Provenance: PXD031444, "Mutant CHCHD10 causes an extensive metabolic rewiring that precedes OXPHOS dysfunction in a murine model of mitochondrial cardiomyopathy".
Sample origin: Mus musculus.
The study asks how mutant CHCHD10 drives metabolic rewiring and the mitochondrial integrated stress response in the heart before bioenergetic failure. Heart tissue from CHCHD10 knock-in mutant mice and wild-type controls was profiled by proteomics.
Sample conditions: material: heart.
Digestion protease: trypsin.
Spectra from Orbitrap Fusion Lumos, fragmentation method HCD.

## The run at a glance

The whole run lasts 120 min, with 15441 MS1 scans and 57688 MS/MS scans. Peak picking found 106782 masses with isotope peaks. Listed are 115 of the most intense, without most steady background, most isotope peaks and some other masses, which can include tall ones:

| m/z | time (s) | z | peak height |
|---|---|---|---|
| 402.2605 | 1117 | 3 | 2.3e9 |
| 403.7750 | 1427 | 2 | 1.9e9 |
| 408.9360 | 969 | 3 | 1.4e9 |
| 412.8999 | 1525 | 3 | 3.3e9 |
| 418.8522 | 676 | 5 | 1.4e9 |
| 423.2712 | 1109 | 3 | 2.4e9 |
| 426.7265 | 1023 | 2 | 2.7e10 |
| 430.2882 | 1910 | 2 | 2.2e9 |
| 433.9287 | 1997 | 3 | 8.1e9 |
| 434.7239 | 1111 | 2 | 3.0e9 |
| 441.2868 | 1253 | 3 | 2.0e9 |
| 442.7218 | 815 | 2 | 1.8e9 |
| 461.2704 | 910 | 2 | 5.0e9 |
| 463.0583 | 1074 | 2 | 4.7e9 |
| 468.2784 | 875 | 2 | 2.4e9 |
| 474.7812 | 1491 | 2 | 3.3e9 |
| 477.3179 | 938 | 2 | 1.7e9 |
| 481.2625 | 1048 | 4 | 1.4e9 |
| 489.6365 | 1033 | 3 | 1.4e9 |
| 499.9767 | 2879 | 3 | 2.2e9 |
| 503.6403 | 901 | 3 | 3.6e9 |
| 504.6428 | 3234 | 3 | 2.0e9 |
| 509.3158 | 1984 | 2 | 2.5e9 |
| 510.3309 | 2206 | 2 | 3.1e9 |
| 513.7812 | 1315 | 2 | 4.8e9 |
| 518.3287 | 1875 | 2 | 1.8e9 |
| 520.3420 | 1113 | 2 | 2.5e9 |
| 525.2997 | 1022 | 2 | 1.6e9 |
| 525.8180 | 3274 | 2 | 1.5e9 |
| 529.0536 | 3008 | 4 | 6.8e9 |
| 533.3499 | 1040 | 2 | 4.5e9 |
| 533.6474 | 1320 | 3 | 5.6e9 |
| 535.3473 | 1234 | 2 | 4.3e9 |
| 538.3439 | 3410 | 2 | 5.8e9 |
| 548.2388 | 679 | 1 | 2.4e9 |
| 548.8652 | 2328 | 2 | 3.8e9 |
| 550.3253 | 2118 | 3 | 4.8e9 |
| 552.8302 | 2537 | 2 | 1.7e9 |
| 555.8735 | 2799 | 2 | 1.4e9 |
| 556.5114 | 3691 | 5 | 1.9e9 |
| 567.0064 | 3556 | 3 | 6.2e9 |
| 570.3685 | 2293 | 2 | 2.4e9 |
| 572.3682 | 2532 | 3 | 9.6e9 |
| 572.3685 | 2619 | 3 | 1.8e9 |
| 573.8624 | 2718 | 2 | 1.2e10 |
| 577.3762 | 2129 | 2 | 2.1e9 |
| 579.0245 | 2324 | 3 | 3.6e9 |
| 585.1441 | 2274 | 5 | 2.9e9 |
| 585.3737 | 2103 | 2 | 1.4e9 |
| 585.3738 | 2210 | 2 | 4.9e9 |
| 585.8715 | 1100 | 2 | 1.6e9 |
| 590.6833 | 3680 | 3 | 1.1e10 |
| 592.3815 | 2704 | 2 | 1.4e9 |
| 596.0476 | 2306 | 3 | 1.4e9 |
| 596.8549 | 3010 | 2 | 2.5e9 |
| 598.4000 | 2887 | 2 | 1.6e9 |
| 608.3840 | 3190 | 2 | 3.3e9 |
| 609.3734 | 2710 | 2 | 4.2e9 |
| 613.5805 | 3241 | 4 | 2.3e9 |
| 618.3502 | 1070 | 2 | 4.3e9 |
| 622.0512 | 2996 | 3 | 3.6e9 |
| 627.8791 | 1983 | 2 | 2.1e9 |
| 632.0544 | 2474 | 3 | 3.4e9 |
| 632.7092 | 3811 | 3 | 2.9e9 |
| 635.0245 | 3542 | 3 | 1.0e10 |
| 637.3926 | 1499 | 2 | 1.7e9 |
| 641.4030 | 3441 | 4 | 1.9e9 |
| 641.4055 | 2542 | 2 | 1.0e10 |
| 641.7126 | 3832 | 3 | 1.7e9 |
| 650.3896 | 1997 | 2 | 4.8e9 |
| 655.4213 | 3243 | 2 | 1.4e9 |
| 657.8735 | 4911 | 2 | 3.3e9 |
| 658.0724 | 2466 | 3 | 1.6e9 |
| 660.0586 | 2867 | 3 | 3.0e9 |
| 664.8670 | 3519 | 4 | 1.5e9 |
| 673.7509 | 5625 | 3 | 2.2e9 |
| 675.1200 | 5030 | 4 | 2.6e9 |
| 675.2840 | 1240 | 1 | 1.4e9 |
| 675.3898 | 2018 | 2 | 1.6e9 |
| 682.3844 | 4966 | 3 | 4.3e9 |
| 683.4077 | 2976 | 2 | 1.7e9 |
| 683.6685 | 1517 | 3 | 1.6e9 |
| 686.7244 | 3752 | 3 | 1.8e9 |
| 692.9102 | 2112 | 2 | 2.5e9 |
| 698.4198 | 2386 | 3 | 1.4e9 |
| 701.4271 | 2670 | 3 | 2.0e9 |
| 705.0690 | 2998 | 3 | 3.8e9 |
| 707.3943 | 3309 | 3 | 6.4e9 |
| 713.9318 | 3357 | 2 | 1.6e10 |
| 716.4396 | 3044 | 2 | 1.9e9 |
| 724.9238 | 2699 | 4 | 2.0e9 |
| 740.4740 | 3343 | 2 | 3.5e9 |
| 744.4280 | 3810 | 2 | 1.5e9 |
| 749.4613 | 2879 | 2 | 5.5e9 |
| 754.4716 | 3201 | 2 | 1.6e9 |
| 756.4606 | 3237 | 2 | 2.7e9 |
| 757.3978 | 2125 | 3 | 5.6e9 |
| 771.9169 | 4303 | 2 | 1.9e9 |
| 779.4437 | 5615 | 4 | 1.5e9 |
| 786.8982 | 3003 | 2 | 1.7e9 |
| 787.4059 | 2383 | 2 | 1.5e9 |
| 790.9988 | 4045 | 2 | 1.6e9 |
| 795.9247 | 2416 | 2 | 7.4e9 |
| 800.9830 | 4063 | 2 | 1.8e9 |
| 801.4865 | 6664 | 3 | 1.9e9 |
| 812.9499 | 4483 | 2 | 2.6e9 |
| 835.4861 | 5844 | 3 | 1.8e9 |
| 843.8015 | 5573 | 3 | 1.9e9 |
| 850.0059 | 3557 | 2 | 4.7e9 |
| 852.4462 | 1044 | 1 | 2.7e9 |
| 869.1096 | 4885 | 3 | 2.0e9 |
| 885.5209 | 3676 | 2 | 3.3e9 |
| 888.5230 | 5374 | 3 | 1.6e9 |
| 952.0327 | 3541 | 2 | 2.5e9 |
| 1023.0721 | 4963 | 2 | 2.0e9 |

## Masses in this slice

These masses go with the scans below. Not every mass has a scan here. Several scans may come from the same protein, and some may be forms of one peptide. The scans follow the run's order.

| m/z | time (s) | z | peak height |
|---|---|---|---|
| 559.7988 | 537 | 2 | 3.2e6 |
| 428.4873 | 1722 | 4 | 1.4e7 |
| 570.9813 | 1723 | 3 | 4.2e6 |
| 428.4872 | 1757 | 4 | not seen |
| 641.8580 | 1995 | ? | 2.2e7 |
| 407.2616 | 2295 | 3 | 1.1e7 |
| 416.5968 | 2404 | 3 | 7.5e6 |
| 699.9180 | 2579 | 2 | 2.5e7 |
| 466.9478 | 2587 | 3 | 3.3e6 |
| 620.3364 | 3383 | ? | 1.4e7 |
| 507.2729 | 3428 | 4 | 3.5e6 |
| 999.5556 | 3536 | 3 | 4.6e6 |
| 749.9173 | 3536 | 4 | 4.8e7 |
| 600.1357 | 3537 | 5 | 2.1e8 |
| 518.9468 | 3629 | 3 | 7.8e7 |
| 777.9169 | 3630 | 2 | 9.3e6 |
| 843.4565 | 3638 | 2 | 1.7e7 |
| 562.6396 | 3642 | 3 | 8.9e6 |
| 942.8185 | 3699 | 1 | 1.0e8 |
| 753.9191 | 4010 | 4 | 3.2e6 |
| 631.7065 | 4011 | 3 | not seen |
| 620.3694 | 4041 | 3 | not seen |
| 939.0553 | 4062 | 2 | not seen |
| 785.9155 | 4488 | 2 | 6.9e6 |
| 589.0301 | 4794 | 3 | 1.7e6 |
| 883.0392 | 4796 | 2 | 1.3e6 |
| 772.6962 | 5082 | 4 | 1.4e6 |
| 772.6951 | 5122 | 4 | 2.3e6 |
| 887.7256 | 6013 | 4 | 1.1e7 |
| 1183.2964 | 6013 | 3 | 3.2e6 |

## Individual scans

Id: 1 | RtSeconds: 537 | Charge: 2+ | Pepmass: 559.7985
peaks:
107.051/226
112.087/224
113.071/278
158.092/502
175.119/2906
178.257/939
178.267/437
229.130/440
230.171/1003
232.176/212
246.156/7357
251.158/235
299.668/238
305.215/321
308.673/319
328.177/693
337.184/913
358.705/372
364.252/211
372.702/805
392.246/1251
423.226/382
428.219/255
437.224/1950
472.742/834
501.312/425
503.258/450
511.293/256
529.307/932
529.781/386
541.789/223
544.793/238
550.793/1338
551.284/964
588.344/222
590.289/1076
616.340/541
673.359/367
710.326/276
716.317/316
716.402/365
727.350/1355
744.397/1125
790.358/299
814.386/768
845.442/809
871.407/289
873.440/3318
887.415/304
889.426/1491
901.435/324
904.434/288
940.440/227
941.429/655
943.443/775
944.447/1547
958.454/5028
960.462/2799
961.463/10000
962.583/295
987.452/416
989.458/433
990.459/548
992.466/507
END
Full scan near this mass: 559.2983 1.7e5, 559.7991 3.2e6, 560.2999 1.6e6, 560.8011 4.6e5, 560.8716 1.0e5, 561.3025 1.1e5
Best match: [TMTpro]-SHSGAEAR
Probability: 99%
Assigned peaks:
ion	m/z
y1	175.119
y2	246.156
y5	503.258
y6	590.289
y7	727.350
b1	392.246
b2	529.307
b3	616.340
b4	673.359
b4^2	337.184
b5	744.397
b5^2	372.702
b6	873.440
b6^2	437.224
b7^2	472.742
y1-NH3	158.092
y2-NH3	229.130
y7-NH3	710.326
b2-H2O	511.293
b4-H2O^2	328.177
a1	364.252
a2	501.312
a3	588.344
a5	716.402
a6	845.442
parent-H2O^2	550.793
parent-NH3^2	551.284
Imm-R-NH3	112.087
intact tag	305.215

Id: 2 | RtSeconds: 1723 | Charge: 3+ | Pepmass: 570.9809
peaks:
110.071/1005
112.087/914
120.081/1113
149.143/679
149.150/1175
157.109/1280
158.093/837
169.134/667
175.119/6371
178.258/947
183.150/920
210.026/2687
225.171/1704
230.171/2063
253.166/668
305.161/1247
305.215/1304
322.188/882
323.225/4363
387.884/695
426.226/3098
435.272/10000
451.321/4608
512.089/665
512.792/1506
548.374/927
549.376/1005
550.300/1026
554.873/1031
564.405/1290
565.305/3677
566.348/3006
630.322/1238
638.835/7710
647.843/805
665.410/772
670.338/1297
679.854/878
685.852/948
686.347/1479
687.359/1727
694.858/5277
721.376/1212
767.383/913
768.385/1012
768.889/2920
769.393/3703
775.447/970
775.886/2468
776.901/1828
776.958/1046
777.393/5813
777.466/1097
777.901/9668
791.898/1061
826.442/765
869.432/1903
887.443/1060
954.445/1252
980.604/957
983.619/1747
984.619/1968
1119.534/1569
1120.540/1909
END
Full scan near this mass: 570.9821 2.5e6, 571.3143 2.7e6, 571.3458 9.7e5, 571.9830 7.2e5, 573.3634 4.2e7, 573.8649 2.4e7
Best match: [TMTpro]-RIFSSEHDIFR
Probability: 99%
Assigned peaks:
ion	m/z
y1	175.119
y2	322.188
y3	435.272
y4	550.300
y5	687.359
b6^2	512.792
b8^2	638.835
y1-H2O	157.109
y1-NH3	158.093
y2-NH3	305.161
y5-NH3	670.338
y9-H2O	1119.534
b8-NH3^2	630.322
parent-NH3^3	565.305
Imm-H	110.071
Imm-R-NH3	112.087
Imm-F	120.081
intact tag	305.215
y9-H2O 13C	1120.540

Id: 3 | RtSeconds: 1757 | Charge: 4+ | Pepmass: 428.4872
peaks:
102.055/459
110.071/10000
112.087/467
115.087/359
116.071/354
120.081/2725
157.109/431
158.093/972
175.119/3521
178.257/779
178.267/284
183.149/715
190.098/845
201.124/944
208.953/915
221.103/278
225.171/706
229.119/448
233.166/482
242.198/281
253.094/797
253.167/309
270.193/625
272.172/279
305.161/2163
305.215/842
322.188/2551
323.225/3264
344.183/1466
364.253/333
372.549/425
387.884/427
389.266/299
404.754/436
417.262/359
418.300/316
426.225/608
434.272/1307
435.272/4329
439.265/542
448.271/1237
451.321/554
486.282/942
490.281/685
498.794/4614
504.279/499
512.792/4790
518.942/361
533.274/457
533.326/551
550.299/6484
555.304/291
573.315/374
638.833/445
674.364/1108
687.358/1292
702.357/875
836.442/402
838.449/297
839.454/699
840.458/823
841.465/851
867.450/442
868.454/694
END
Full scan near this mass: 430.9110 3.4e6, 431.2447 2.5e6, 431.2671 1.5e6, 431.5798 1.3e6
The same neutral mass as scan 2, at another charge. Shared peaks include scan 2's b6^2, b8^2, y1, y2, y3, y4 and y5.
Best match: [TMTpro]-RIFSSEHDIFR
Probability: 99%
Assigned peaks:
ion	m/z
y1	175.119
y2	322.188
y3	435.272
y4	550.299
y5	687.358
y5^2	344.183
b4^2	404.754
b5^2	448.271
b6^2	512.792
b7^3	387.884
b8^2	638.833
b8^3	426.225
y1-H2O	157.109
y1-NH3	158.093
y2-NH3	305.161
y3-H2O	417.262
y4-NH3	533.274
b5-H2O^2	439.265
b6-NH3^2	504.279
internal DI-CO	201.124
internal DI	229.119
internal HD	253.094
Imm-E	102.055
Imm-H	110.071
Imm-R-NH3	112.087
Imm-F	120.081
intact tag	305.215

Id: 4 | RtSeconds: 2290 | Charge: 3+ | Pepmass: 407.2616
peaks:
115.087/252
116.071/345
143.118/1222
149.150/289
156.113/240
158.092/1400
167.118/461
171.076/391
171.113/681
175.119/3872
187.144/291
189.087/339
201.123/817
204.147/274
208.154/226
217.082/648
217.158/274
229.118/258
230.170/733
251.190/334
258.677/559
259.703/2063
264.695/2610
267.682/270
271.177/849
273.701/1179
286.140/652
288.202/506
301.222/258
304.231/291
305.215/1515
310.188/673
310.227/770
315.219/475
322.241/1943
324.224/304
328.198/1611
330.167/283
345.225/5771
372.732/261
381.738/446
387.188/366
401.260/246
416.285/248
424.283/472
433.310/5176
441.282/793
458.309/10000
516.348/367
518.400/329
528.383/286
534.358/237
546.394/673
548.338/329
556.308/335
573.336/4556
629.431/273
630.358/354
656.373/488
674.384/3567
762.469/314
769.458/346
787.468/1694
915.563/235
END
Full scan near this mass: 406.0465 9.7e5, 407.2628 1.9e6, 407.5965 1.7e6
Best match: [TMTpro]-KLTDIGIR
Probability: 98%
Assigned peaks:
ion	m/z
y1	175.119
y2	288.202
y3	345.225
y4	458.309
y5	573.336
y6	674.384
y7	787.468
b1	433.310
b1^2	217.158
b2	546.394
b2^2	273.701
b3^2	324.224
b4	762.469
b4^2	381.738
y1-NH3	158.092
y2-NH3	271.177
y3-NH3	328.198
y4-NH3	441.282
y5-NH3	556.308
y6-H2O	656.373
y7-H2O	769.458
b2-H2O	528.383
b2-H2O^2	264.695
b3-H2O	629.431
b3-H2O^2	315.219
b4-H2O^2	372.732
a2	518.400
parent-H2O^3	401.260
internal IG-CO	143.118
internal IG	171.113
internal TD-CO	189.087
internal DI-CO	201.123
internal TD	217.082
internal DI	229.118
internal DIG	286.140
internal LTD	330.167
internal TDIG	387.188
intact tag	305.215

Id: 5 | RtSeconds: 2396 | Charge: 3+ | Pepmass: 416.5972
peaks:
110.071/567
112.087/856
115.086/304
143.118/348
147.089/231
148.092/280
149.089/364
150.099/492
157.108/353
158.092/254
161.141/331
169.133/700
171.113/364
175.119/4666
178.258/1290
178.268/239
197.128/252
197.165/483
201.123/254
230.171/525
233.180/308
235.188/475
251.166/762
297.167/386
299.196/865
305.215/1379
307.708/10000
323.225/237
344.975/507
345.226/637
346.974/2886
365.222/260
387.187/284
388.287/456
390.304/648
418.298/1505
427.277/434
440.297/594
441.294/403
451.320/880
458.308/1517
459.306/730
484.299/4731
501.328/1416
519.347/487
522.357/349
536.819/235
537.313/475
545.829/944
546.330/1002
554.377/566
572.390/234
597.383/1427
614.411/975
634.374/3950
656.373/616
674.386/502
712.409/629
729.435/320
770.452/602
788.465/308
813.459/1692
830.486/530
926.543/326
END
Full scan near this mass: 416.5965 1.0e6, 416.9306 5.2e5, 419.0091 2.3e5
Best match: [TMTpro]-LTDIGIRR
Probability: 99%
Assigned peaks:
ion	m/z
y1	175.119
y4	501.328
y4^2	251.166
y5	614.411
y5^2	307.708
y6	729.435
y6^2	365.222
y7	830.486
b1	418.298
b2	519.347
b3	634.374
y1-H2O	157.108
y1-NH3	158.092
y3-NH3	427.277
y4-NH3	484.299
y5-NH3	597.383
y5-NH3^2	299.196
y6-NH3	712.409
y7-NH3	813.459
a1	390.304
internal IG-CO	143.118
internal IG	171.113
internal TDIG	387.187
internal IGIR	440.297
Imm-R-NH3	112.087
intact tag	305.215

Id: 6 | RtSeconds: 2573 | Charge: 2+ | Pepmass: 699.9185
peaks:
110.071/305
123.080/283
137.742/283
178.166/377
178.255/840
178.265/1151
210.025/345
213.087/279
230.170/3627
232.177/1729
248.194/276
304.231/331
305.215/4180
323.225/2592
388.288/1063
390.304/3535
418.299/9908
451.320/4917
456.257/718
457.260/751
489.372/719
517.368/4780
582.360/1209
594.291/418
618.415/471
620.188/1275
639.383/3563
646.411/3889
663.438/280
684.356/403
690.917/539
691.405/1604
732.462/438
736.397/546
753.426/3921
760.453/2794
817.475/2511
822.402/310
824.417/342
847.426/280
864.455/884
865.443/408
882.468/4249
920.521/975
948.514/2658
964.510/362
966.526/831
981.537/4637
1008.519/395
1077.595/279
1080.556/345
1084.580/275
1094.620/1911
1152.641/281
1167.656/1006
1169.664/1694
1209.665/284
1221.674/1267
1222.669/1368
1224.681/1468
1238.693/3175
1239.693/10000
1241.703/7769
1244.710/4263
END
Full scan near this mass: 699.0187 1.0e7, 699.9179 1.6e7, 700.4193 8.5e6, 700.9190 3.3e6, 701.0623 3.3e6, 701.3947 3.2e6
Best match: [TMTpro]-LVENGMK[TMTpro]
Probability: 99%
Assigned peaks:
ion	m/z
y1	451.320
y2	582.360
y3	639.383
y4	753.426
y5	882.468
y6	981.537
b1	418.299
b2	517.368
b3	646.411
b4	760.453
b5	817.475
b6	948.514
y4-NH3	736.397
y5-H2O	864.455
y5-NH3	865.443
y6-NH3	964.510
a1	390.304
a2	489.372
a3	618.415
a4	732.462
a6	920.521
parent-H2O^2	690.917
parent-NH3^2	691.405
intact tag	305.215

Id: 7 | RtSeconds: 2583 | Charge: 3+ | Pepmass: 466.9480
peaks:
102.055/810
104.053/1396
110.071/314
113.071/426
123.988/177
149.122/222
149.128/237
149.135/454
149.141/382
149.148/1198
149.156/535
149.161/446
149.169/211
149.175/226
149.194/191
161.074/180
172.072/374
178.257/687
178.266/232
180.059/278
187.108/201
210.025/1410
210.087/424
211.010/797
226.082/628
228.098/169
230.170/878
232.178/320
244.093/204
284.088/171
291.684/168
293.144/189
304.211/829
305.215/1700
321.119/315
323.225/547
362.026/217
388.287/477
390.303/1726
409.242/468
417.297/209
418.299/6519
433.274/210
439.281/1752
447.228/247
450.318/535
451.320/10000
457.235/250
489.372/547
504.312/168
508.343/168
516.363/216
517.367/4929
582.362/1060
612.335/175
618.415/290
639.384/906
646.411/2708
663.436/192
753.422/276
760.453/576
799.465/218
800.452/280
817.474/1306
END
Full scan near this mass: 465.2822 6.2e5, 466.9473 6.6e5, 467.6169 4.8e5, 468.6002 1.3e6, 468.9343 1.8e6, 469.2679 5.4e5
The same neutral mass as scan 6, in a different charge state and at about the same time. Shared peaks include that scan's b2, b3, b4, b5, y1, y2, y3 and y4.
Best match: [TMTpro]-LVENGMK[TMTpro]
Probability: 99%
Assigned peaks:
ion	m/z
y1	451.320
y2	582.362
y2^2	291.684
y3	639.384
y4	753.422
b1	418.299
b2	517.367
b3	646.411
b4	760.453
b5	817.474
b5-H2O	799.465
b5-NH3	800.452
a1	390.303
a2	489.372
a3	618.415
internal NG	172.072
internal EN-H2O	226.082
internal EN	244.093
Imm-E	102.055
Imm-M	104.053
intact tag	305.215

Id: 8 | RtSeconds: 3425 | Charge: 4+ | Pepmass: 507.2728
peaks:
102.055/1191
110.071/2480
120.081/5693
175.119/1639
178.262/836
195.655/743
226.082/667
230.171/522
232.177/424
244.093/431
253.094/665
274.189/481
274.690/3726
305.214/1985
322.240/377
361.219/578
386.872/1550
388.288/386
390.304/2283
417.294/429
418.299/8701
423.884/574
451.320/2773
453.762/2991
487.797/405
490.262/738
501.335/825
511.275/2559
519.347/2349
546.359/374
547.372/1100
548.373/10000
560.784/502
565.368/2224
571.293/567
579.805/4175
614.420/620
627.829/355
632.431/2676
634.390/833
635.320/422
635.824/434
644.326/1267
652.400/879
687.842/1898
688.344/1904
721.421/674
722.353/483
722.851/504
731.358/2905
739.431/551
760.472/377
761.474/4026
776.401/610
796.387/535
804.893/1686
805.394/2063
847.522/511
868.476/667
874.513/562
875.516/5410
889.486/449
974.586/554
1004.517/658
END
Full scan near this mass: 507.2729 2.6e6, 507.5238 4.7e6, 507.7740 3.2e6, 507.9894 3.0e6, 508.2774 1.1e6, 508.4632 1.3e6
Best match: [TMTpro]-IFSSEHDIFRESVR
Probability: 99%
Assigned peaks:
ion	m/z
y1	175.119
y2	274.189
y3	361.219
y4	490.262
y7^2	453.762
y8^2	511.275
y9^2	579.805
y9^3	386.872
y10^2	644.326
y11^2	687.842
y12^2	731.358
y13^2	804.893
b1	418.299
b2	565.368
b3	652.400
b4	739.431
b5	868.476
b7^2	560.784
y6-NH3	776.401
y7-NH3	889.486
y8-NH3	1004.517
y9-NH3^2	571.293
y10-H2O^2	635.320
y12-H2O^2	722.353
y12-NH3^2	722.851
y13-NH3^2	796.387
b3-H2O	634.390
b4-H2O	721.421
a1	390.304
internal HD	253.094
Imm-E	102.055
Imm-H	110.071
Imm-F	120.081
intact tag	305.214
y10-H2O^2 13C	635.824
y11^2 13C	688.344
y13^2 13C	805.394

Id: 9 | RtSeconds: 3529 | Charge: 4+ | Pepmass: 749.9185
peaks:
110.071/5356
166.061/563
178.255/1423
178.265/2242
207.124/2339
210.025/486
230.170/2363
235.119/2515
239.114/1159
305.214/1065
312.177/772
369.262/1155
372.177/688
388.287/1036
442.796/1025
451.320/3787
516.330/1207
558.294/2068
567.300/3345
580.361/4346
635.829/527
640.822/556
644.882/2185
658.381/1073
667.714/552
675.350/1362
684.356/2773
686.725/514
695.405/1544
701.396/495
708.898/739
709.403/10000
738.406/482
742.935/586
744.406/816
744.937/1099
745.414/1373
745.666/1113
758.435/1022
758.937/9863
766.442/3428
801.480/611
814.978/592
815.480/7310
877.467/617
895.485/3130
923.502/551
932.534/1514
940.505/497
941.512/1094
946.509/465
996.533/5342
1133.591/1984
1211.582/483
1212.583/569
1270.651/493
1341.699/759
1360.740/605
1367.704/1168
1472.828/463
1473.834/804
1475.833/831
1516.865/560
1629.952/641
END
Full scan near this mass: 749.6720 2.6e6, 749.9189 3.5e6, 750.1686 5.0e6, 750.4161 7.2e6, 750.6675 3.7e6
Best match: [TMTpro]-K[TMTpro]FFQEEVIPHHTEWEK[TMTpro]
Probability: 99%
Assigned peaks:
ion	m/z
y1	451.320
y2	580.361
y3	766.442
y4	895.485
y5	996.533
y6	1133.591
y6^2	567.300
y7	1270.651
y7^2	635.829
y8	1367.704
y8^2	684.356
b1^2	369.262
b2^2	442.796
b3^2	516.330
b5^2	644.882
b6^2	709.403
b7	1516.865
b7^2	758.937
b8	1629.952
b8^2	815.480
b10^2	932.534
b11^3	667.714
b12^3	701.396
b13^3	744.406
y4-H2O	877.467
y6-H2O^2	558.294
y8-H2O^2	675.350
parent-H2O^4	745.414
parent-NH3^4	745.666
internal PH-CO	207.124
internal PH	235.119
internal HT	239.114
internal PHH	372.177
Imm-H	110.071
intact tag	305.214

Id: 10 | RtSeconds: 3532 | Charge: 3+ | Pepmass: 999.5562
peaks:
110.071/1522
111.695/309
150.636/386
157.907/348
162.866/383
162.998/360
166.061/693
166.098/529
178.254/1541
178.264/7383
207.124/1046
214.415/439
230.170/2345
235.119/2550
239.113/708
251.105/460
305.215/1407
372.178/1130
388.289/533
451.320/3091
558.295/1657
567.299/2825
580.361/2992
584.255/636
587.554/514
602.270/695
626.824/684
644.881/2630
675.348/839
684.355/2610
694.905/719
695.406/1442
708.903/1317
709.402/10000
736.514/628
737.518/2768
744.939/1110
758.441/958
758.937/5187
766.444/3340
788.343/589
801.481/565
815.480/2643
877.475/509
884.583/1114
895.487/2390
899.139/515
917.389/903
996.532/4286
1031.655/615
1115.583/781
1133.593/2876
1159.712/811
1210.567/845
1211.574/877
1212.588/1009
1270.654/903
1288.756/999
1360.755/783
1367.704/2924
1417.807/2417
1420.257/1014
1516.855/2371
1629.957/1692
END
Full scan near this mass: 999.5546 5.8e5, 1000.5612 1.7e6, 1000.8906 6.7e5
The same neutral mass as scan 9, at another charge and at about the same time. The peaks in common include that scan's y3, y4, y5, y6, y6^2, y7, y8 and y8^2.
Best match: [TMTpro]-K[TMTpro]FFQEEVIPHHTEWEK[TMTpro]
Probability: 99%
Assigned peaks:
ion	m/z
y1	451.320
y2	580.361
y3	766.444
y4	895.487
y5	996.532
y6	1133.593
y6^2	567.299
y7	1270.654
y8	1367.704
y8^2	684.355
b1	737.518
b2	884.583
b3	1031.655
b4	1159.712
b5	1288.756
b5^2	644.881
b6	1417.807
b6^2	709.402
b7	1516.855
b7^2	758.937
b8	1629.957
b8^2	815.480
y4-H2O	877.475
y6-H2O	1115.583
y6-H2O^2	558.295
y7-H2O^2	626.824
y8-H2O^2	675.348
internal PH-CO	207.124
internal PH	235.119
internal HT	239.113
internal PHH	372.178
internal PHHTE	602.270
internal PHHTEW	788.343
Imm-H	110.071
intact tag	305.215

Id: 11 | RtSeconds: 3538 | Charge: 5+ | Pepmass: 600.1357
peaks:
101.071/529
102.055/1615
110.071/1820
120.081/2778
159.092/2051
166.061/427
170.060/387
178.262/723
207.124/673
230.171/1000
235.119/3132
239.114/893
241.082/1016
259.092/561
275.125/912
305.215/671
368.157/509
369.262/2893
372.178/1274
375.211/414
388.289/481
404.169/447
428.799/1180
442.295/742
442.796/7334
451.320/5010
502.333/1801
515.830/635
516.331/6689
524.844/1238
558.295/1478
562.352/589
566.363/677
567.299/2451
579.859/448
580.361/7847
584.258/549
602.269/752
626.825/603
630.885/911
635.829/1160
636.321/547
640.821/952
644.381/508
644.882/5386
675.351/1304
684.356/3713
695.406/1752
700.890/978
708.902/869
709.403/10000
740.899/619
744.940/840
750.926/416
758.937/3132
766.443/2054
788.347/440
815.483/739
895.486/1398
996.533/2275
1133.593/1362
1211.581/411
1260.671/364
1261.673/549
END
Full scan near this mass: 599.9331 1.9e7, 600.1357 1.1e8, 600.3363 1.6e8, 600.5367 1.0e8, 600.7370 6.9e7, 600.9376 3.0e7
Same neutral mass as scan 9, at another charge and at about the same time. Shared peaks include scan 9's y2, y3, y4, y5, y6, y6^2, y7^2 and y8^2.
Best match: [TMTpro]-K[TMTpro]FFQEEVIPHHTEWEK[TMTpro]
Probability: 99%
Assigned peaks:
ion	m/z
y1	451.320
y2	580.361
y3	766.443
y4	895.486
y5	996.533
y6	1133.593
y6^2	567.299
y7^2	635.829
y8^2	684.356
y9^2	740.899
b1^2	369.262
b2^2	442.796
b3^2	516.331
b5^2	644.882
b6^2	709.403
b7^2	758.937
b8^2	815.483
y2-H2O	562.352
y3-NH3^2	375.211
y6-H2O^2	558.295
y7-H2O^2	626.825
y8-H2O^2	675.351
b6-NH3^2	700.890
internal PH-CO	207.124
internal PH	235.119
internal HT	239.114
internal EE-H2O	241.082
internal EE	259.092
internal HH	275.125
internal HTE	368.157
internal PHH	372.178
internal PHHTE	602.269
internal PHHTEW	788.347
Imm-Q	101.071
Imm-E	102.055
Imm-H	110.071
Imm-F	120.081
Imm-W	159.092
intact tag	305.215

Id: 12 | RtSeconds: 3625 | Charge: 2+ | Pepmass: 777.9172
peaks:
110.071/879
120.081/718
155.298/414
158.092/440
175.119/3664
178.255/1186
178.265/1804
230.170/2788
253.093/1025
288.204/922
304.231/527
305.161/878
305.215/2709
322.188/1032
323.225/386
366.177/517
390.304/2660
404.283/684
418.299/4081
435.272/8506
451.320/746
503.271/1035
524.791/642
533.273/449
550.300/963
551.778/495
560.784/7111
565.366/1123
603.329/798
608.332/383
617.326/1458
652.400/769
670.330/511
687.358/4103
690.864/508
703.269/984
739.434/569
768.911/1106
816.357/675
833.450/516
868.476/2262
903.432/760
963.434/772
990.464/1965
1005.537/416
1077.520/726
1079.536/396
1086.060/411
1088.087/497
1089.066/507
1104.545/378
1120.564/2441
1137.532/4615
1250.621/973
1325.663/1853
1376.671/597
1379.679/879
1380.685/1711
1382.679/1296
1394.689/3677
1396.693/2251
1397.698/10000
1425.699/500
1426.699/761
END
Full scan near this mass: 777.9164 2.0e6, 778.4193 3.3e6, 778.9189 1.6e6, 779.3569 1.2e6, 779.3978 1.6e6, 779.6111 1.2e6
Relative to scan 3, this peptide measures about 156.10 Da lighter. Shared peaks include that scan's y1, y2, y3, y4 and y5. Shifted by that mass, divided by the ion's charge: scan 3's b8^2 to 560.784 (b7^2 here).
Best match: [TMTpro]-IFSSEHDIFR
Probability: 99%
Assigned peaks:
ion	m/z
y1	175.119
y2	322.188
y3	435.272
y4	550.300
y5	687.358
y7	903.432
y8	990.464
y9	1137.532
b1	418.299
b2	565.366
b3	652.400
b4	739.434
b5	868.476
b6	1005.537
b6^2	503.271
b7	1120.564
b7^2	560.784
b8^2	617.326
b9^2	690.864
y1-NH3	158.092
y2-NH3	305.161
y4-NH3	533.273
y5-NH3	670.330
b7-H2O^2	551.778
a1	390.304
parent-H2O^2	768.911
internal HD	253.093
internal HDI	366.177
Imm-H	110.071
Imm-F	120.081
intact tag	305.215

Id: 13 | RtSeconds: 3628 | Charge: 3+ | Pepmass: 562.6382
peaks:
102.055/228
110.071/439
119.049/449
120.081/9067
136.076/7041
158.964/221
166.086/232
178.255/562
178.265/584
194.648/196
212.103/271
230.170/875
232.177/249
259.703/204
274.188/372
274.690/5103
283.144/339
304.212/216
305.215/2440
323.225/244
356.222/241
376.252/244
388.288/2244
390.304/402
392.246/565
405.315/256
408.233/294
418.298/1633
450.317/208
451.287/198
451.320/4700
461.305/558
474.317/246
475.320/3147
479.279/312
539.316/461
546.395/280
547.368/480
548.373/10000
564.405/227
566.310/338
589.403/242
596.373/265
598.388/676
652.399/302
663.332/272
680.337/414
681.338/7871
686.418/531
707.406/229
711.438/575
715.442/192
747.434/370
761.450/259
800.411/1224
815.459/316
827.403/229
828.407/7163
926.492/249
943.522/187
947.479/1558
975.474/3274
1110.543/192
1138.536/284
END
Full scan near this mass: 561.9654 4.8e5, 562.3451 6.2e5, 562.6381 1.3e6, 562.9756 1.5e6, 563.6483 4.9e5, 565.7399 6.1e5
Best match: [TMTpro]-SSSDFFYPK[TMTpro]
Probability: 99%
Assigned peaks:
ion	m/z
y1	451.320
y2	548.373
y2^2	274.690
y3	711.438
y3^2	356.222
b1	392.246
b2	479.279
b3	566.310
b4	681.338
b5	828.407
b6	975.474
b7	1138.536
b4-H2O	663.332
a2	451.287
a5	800.411
a6	947.479
a7	1110.543
Imm-F	120.081
Imm-Y	136.076
intact tag	305.215

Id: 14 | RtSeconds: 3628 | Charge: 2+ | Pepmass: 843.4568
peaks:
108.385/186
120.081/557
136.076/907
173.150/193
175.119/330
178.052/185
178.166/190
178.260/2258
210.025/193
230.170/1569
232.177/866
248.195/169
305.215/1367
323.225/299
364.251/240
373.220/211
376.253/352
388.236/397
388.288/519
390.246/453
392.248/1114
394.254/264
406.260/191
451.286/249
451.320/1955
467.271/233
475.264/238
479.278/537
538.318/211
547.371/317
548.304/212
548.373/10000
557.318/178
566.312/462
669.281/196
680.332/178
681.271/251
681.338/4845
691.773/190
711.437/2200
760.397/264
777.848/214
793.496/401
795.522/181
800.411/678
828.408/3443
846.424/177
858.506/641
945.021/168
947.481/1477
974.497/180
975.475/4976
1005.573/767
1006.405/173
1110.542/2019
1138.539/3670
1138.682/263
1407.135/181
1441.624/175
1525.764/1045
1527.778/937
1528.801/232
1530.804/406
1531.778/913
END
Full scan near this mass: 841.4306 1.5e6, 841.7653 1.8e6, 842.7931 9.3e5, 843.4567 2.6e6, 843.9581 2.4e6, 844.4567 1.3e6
Same neutral mass as scan 13, at another charge and at about the same time. The peaks in common include scan 13's b3, b4, b5, b6, b7, y1, y2 and y3.
Best match: [TMTpro]-SSSDFFYPK[TMTpro]
Probability: 99%
Assigned peaks:
ion	m/z
y1	451.320
y2	548.373
y3	711.437
y4	858.506
y5	1005.573
b1	392.248
b2	479.278
b3	566.312
b4	681.338
b5	828.408
b6	975.475
b7	1138.539
b3-H2O	548.304
a1	364.251
a2	451.286
a3	538.318
a5	800.411
a6	947.481
a7	1110.542
Imm-F	120.081
Imm-Y	136.076
intact tag	305.215

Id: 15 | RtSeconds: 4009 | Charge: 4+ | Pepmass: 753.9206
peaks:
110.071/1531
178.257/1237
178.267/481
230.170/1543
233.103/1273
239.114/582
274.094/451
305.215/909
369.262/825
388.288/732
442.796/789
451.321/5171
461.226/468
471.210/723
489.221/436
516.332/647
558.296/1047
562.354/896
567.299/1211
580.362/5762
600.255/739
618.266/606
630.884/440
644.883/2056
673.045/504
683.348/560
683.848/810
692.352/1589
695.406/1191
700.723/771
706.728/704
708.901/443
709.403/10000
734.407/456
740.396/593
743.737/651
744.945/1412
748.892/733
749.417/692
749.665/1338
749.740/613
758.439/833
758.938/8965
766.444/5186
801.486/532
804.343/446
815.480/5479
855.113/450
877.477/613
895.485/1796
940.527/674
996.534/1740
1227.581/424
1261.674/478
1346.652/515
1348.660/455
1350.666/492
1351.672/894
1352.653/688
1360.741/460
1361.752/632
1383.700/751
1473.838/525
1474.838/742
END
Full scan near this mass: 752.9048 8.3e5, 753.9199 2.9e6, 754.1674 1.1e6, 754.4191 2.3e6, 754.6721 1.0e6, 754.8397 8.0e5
Best match: [TMTpro]-K[TMTpro]FFQEEVIPH[Oxidation]HTEWEK[TMTpro]
Probability: 50%
Not ruled out: [TMTpro]-K[TMTpro]FFQEEVIP[Oxidation]HHTEWEK[TMTpro] (25%)
Positional isomers that this scan does not fully resolve.
Assigned peaks (first sequence):
ion	m/z
y1	451.321
y2	580.362
y3	766.444
y4	895.485
y5	996.534
y6^2	567.299
y8	1383.700
y8^2	692.352
y9^2	748.892
b1^2	369.262
b2^2	442.796
b3^2	516.332
b5^2	644.883
b6^2	709.403
b7^2	758.938
b8^2	815.480
b10^2	940.527
b11^3	673.045
b12^3	706.728
b13^3	749.740
y2-H2O	562.354
y4-H2O	877.477
y6-H2O^2	558.296
y8-H2O^2	683.348
parent-H2O^4	749.417
parent-NH3^4	749.665
internal HT	239.114
internal PH[Oxidation]HT	489.221
internal PH[Oxidation]HTE	618.266
internal PH[Oxidation]HTEW	804.343
Imm-H	110.071
intact tag	305.215
y8-H2O^2 13C	683.848

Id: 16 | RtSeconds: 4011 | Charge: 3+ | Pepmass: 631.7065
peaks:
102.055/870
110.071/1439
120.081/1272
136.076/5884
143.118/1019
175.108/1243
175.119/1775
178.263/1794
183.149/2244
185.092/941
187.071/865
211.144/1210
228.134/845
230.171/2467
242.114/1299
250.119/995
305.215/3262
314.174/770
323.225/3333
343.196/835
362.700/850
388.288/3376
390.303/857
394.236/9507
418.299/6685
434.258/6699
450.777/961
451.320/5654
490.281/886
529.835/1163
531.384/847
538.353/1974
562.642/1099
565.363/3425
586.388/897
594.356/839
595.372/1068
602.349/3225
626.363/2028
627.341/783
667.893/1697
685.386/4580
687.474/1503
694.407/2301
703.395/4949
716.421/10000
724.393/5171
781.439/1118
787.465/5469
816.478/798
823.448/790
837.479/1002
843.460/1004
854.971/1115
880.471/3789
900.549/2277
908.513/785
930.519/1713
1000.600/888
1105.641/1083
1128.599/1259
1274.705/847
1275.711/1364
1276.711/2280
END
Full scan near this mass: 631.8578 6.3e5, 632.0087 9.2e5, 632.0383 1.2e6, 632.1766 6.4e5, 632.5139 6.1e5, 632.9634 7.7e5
Best match: [TMTpro]-LP[Oxidation]ANALLGEENK[TMTpro]
Probability: 50%
Assigned peaks:
ion	m/z
y1	451.320
y2	565.363
y3	694.407
y4	823.448
y5	880.471
b1	418.299
b4	716.421
b5	787.465
b6	900.549
a1	390.303
Imm-E	102.055
intact tag	305.215

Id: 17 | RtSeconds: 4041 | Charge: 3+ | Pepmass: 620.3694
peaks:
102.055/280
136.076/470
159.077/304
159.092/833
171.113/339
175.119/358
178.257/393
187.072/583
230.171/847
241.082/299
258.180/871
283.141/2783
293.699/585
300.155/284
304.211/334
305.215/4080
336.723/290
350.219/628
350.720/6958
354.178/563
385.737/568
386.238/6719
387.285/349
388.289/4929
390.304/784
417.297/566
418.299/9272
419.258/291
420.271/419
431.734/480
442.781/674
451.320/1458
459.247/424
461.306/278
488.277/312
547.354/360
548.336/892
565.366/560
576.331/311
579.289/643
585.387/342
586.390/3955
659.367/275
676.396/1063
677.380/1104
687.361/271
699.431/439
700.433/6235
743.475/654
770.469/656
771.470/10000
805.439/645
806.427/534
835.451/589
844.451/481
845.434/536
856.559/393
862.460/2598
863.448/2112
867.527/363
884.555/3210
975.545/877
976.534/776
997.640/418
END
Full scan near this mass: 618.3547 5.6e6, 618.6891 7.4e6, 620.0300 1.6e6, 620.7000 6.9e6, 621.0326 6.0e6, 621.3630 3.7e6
Best match: [TMTpro]-LPANALLGEE[Dehydrated]NK[TMTpro]
Probability: 55%
Not ruled out: [TMTpro]-LPANALLGE[Dehydrated]ENK[TMTpro] (35%)
Positional isomers that this scan does not fully resolve.
Assigned peaks (first sequence):
ion	m/z
y1	451.320
y2	565.366
y3	676.396
y4	805.439
y5	862.460
y5^2	431.734
y6	975.545
y6^2	488.277
b1	418.299
b3	586.390
b4	700.433
b5	771.470
b6	884.555
b7	997.640
y2-H2O	547.354
y2-NH3	548.336
y3-NH3	659.367
y5-H2O	844.451
y5-NH3	845.434
b6-NH3	867.527
a1	390.304
a5	743.475
a6	856.559
internal GE-CO	159.077
internal LG	171.113
internal GE	187.072
internal EE[Dehydrated]	241.082
internal PAN	283.141
internal LGE	300.155
internal PANA	354.178
Imm-E	102.055
intact tag	305.215

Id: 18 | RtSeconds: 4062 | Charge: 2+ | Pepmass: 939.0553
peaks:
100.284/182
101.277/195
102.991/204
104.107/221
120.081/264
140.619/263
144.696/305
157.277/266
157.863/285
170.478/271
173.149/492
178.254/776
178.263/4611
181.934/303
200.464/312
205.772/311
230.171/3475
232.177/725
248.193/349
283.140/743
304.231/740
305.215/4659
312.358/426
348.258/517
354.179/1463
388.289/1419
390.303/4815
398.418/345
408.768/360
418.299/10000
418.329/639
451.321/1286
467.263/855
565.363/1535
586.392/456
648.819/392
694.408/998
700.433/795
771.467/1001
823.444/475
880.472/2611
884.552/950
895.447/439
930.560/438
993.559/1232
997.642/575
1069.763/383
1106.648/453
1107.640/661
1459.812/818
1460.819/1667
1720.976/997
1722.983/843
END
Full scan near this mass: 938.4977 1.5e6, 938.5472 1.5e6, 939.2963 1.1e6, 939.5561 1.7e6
Best match: [TMTpro]-LPANALLGEENK[TMTpro]
Probability: 99%
Assigned peaks:
ion	m/z
y1	451.321
y2	565.363
y3	694.408
y4	823.444
y5	880.472
y6	993.559
y7	1106.648
y11	1459.812
b1	418.299
b3	586.392
b4	700.433
b5	771.467
b6	884.552
b7	997.642
a1	390.303
internal PAN	283.140
internal PANA	354.179
internal PANAL	467.263
intact tag	305.215

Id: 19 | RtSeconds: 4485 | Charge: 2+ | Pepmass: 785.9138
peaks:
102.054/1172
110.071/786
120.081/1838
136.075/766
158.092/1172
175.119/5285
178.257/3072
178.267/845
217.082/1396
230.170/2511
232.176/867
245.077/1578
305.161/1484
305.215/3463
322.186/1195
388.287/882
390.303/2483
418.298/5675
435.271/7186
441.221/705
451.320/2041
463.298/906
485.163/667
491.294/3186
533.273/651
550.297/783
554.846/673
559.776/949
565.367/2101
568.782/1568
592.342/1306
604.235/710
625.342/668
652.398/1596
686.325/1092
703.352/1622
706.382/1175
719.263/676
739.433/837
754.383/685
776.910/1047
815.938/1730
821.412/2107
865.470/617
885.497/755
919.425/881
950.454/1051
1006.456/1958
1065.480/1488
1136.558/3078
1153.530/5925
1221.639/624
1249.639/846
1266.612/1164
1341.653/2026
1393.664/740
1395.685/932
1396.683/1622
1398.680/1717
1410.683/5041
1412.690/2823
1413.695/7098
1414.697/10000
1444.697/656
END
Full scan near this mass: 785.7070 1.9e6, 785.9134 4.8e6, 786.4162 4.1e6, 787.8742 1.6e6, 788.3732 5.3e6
Against scan 12, the neutral mass is about 15.99 Da heavier. Recurring here: that scan's b1, b2, b3, b4, y1, y2, y3 and y4. Shifted by that mass, divided by the ion's charge: that scan's b7 to 1136.558, b7^2 to 568.782, y5 to 703.352, y7 to 919.425, y8 to 1006.456.
Best match: [TMTpro]-IFSSEH[Oxidation]DIFR
Probability: 90%
Assigned peaks:
ion	m/z
y1	175.119
y2	322.186
y3	435.271
y4	550.297
y5	703.352
y7	919.425
y8	1006.456
y9	1153.530
b1	418.298
b2	565.367
b3	652.398
b4	739.433
b7	1136.558
b7^2	568.782
b8	1249.639
y1-NH3	158.092
y2-NH3	305.161
y4-NH3	533.273
y5-NH3	686.325
b7-H2O^2	559.776
a1	390.303
a8	1221.639
parent-H2O^2	776.910
internal SE	217.082
internal SEH[Oxidation]D	485.163
Imm-E	102.054
Imm-H	110.071
Imm-F	120.081
intact tag	305.215

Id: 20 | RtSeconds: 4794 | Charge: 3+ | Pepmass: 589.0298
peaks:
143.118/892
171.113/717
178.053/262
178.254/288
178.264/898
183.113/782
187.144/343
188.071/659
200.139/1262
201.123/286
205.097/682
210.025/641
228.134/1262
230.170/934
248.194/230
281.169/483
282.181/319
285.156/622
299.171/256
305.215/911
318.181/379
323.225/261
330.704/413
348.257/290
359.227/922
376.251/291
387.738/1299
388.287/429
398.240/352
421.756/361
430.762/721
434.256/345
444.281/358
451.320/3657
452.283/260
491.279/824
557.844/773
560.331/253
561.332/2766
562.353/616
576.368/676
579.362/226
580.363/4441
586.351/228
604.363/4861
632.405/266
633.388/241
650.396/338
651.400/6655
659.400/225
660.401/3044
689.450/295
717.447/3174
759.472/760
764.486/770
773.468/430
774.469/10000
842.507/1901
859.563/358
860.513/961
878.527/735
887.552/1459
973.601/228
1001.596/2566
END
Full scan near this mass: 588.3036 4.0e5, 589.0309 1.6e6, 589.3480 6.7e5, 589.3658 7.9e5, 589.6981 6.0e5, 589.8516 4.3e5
Best match: [TMTpro]-Q[Deamidated]GLLGINIAEK[TMTpro]
Probability: 99%
Assigned peaks:
ion	m/z
y1	451.320
y2	580.363
y3	651.400
y4	764.486
y5	878.527
b1	434.256
b2	491.279
b3	604.363
b4	717.447
b5	774.469
b6	887.552
b7	1001.596
y2-H2O	562.353
y3-H2O	633.388
y5-H2O	860.513
y5-H2O^2	430.762
y6-H2O	973.601
b3-H2O	586.351
a3	576.368
a4	689.450
a6	859.563
internal GL-CO	143.118
internal GL	171.113
internal IN-CO	200.139
internal IN	228.134
internal GIN	285.156
internal NIA	299.171
internal LGIN	398.240
intact tag	305.215

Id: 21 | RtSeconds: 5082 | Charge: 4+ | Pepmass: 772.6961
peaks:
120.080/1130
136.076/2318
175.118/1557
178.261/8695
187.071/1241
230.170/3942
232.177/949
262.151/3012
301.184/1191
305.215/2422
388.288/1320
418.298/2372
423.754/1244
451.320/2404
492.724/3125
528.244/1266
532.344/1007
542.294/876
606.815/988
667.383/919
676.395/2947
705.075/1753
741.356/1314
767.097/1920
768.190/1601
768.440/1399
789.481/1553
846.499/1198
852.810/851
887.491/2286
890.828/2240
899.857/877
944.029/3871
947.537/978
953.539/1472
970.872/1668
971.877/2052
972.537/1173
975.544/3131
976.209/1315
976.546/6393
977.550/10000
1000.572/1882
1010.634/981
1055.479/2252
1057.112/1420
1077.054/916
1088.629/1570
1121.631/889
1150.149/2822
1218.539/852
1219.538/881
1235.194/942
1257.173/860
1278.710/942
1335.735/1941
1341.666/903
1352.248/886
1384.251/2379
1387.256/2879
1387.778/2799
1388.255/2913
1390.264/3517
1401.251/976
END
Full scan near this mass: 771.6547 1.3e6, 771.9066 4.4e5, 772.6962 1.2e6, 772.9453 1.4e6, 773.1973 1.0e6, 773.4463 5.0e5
Best match: [TMTpro]-LNSGLGQ[Deamidated]LILK[TMTpro]EEMEK[TMTpro]ESR
Probability: 99%
Assigned peaks:
ion	m/z
y1	175.118
y2	262.151
y6^2	542.294
y7^2	606.815
y8	1341.666
y9^2	887.491
y10^2	944.029
y11^2	1000.572
y11^3	667.383
y12^2	1057.112
y12^3	705.075
y13^2	1121.631
y14^2	1150.149
y14^3	767.097
y16^2	1235.194
y17^2	1278.710
y17^3	852.810
y18^2	1335.735
y18^3	890.828
b1	418.298
b2	532.344
b4	676.395
b5	789.481
b6	846.499
b7	975.544
b8	1088.629
b16^3	899.857
b18^3	971.877
parent-H2O^4	768.190
parent-NH3^4	768.440
intact tag	305.215

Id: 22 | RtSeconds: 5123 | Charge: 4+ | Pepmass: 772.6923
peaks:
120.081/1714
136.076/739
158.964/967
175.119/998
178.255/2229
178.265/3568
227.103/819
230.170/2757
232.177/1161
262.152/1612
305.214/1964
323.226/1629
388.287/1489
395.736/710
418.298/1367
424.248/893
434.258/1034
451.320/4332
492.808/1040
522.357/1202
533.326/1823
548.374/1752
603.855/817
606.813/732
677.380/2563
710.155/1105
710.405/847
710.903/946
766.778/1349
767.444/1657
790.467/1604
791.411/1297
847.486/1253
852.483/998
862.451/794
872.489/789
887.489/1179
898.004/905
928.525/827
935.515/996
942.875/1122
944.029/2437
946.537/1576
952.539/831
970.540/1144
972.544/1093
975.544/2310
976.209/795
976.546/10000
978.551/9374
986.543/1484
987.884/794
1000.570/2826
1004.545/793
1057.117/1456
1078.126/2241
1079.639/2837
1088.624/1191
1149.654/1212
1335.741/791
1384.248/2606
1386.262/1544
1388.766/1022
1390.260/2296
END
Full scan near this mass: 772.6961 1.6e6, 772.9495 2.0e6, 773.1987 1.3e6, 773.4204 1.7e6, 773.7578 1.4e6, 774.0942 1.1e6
Same precursor as scan 21. A modification may sit on another residue here, which would move the fragments between the two sites. Shared peaks include that scan's y1, y2, y7^2, y9^2, y10^2, y11^2, y12^2 and y18^2.
Best match: [TMTpro]-LN[Deamidated]SGLGQLILK[TMTpro]EEMEK[TMTpro]ESR
Probability: 99%
Assigned peaks:
ion	m/z
y1	175.119
y2	262.152
y5	952.539
y7^2	606.813
y9^2	887.489
y10^2	944.029
y11^2	1000.570
y12^2	1057.117
y14^2	1149.654
y14^3	766.778
y17^3	852.483
y18^2	1335.741
b1	418.298
b2	533.326
b4	677.380
b5	790.467
b6	847.486
b7	975.544
b8	1088.624
b17^3	942.875
y5-NH3	935.515
intact tag	305.214

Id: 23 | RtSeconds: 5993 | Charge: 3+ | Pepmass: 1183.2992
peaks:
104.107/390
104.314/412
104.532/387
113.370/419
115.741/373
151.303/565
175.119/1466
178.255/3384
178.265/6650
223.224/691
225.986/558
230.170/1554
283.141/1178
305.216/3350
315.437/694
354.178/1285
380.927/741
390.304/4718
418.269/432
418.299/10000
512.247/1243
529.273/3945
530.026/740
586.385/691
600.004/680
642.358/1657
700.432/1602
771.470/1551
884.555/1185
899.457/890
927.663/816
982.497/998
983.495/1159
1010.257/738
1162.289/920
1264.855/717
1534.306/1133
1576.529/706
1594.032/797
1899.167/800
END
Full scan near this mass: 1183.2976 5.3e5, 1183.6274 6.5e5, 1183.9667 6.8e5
Against scan 18, this peptide measures about 1670.78 Da heavier. The peaks in common include scan 18's b1, b3, b4, b5 and b6.
Best match: [TMTpro]-LPANALLGEENK[TMTpro]GFYYLM[Oxidation]QELPQER
Probability: 90%
Assigned peaks:
ion	m/z
y1	175.119
y4	529.273
y5	642.358
y7	899.457
b1	418.299
b3	586.385
b4	700.432
b5	771.470
b6	884.555
y4-NH3	512.247
y8-CH4SO	982.497
a1	390.304
internal PAN	283.141
internal PANA	354.178
intact tag	305.216
y8-CH4SO 13C	983.495

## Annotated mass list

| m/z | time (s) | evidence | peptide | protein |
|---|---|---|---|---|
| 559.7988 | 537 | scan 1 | [TMTpro]-SHSGAEAR | Acadl |
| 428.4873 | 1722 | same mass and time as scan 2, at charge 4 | [TMTpro]-RIFSSEHDIFR | Acadl |
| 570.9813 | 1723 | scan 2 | [TMTpro]-RIFSSEHDIFR | Acadl |
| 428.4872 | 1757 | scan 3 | [TMTpro]-RIFSSEHDIFR | Acadl |
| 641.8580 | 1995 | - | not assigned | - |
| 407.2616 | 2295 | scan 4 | [TMTpro]-KLTDIGIR | a variant or close relative of Acadl |
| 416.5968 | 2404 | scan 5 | [TMTpro]-LTDIGIRR | a variant or close relative of Acadl |
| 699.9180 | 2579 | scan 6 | [TMTpro]-LVENGMK[TMTpro] | Acadl |
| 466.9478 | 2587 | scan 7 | [TMTpro]-LVENGMK[TMTpro] | Acadl |
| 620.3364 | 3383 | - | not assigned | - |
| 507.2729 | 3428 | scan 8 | [TMTpro]-IFSSEHDIFRESVR | Acadl |
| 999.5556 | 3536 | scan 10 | [TMTpro]-K[TMTpro]FFQEEVIPHHTEWEK[TMTpro] | Acadl |
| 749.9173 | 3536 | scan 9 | [TMTpro]-K[TMTpro]FFQEEVIPHHTEWEK[TMTpro] | Acadl |
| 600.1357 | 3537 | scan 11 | [TMTpro]-K[TMTpro]FFQEEVIPHHTEWEK[TMTpro] | Acadl |
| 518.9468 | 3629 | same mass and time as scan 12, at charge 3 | [TMTpro]-IFSSEHDIFR | Acadl |
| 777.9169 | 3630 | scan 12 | [TMTpro]-IFSSEHDIFR | Acadl |
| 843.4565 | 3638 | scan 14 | [TMTpro]-SSSDFFYPK[TMTpro] | Ablim1 |
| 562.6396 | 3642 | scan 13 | [TMTpro]-SSSDFFYPK[TMTpro] | Ablim1 |
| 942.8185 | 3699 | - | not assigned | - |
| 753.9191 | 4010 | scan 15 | [TMTpro]-K[TMTpro]FFQEEVIPH[Oxidation]HTEWEK[TMTpro] (only a guess) | Acadl, if the peptide is right |
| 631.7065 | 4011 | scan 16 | [TMTpro]-LP[Oxidation]ANALLGEENK[TMTpro] (uncertain) | Acadl, if the peptide is right |
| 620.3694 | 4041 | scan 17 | [TMTpro]-LPANALLGEE[Dehydrated]NK[TMTpro] (site uncertain) | Acadl |
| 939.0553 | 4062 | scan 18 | [TMTpro]-LPANALLGEENK[TMTpro] | Acadl |
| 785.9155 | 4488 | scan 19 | [TMTpro]-IFSSEH[Oxidation]DIFR | Acadl |
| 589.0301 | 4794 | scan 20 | [TMTpro]-Q[Deamidated]GLLGINIAEK[TMTpro] | Acadl |
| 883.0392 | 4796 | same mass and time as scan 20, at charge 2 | [TMTpro]-Q[Deamidated]GLLGINIAEK[TMTpro] | Acadl |
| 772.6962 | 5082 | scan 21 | [TMTpro]-LNSGLGQ[Deamidated]LILK[TMTpro]EEMEK[TMTpro]ESR | Ablim1 |
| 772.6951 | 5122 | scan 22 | [TMTpro]-LN[Deamidated]SGLGQLILK[TMTpro]EEMEK[TMTpro]ESR | Ablim1 |
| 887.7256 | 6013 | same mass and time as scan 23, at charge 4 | [TMTpro]-LPANALLGEENK[TMTpro]GFYYLM[Oxidation]QELPQER | Acadl |
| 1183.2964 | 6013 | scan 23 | [TMTpro]-LPANALLGEENK[TMTpro]GFYYLM[Oxidation]QELPQER | Acadl |

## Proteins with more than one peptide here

- Scans 1, 2, 3, 4, 5, 6, 7, 8, 9, 10, 11, 12, 17, 18, 19, 20 and 23: 11 peptides of Long-chain specific acyl-CoA dehydrogenase, mitochondrial (Acadl, P51174) or of its close relatives. Scans 15 and 16 may belong here too.
- Scans 13, 14, 21 and 22: 2 peptides of Actin-binding LIM protein 1 (Ablim1, Q8K4G5). These scans cover residues 354-362 and 694-712 of its 861 residues.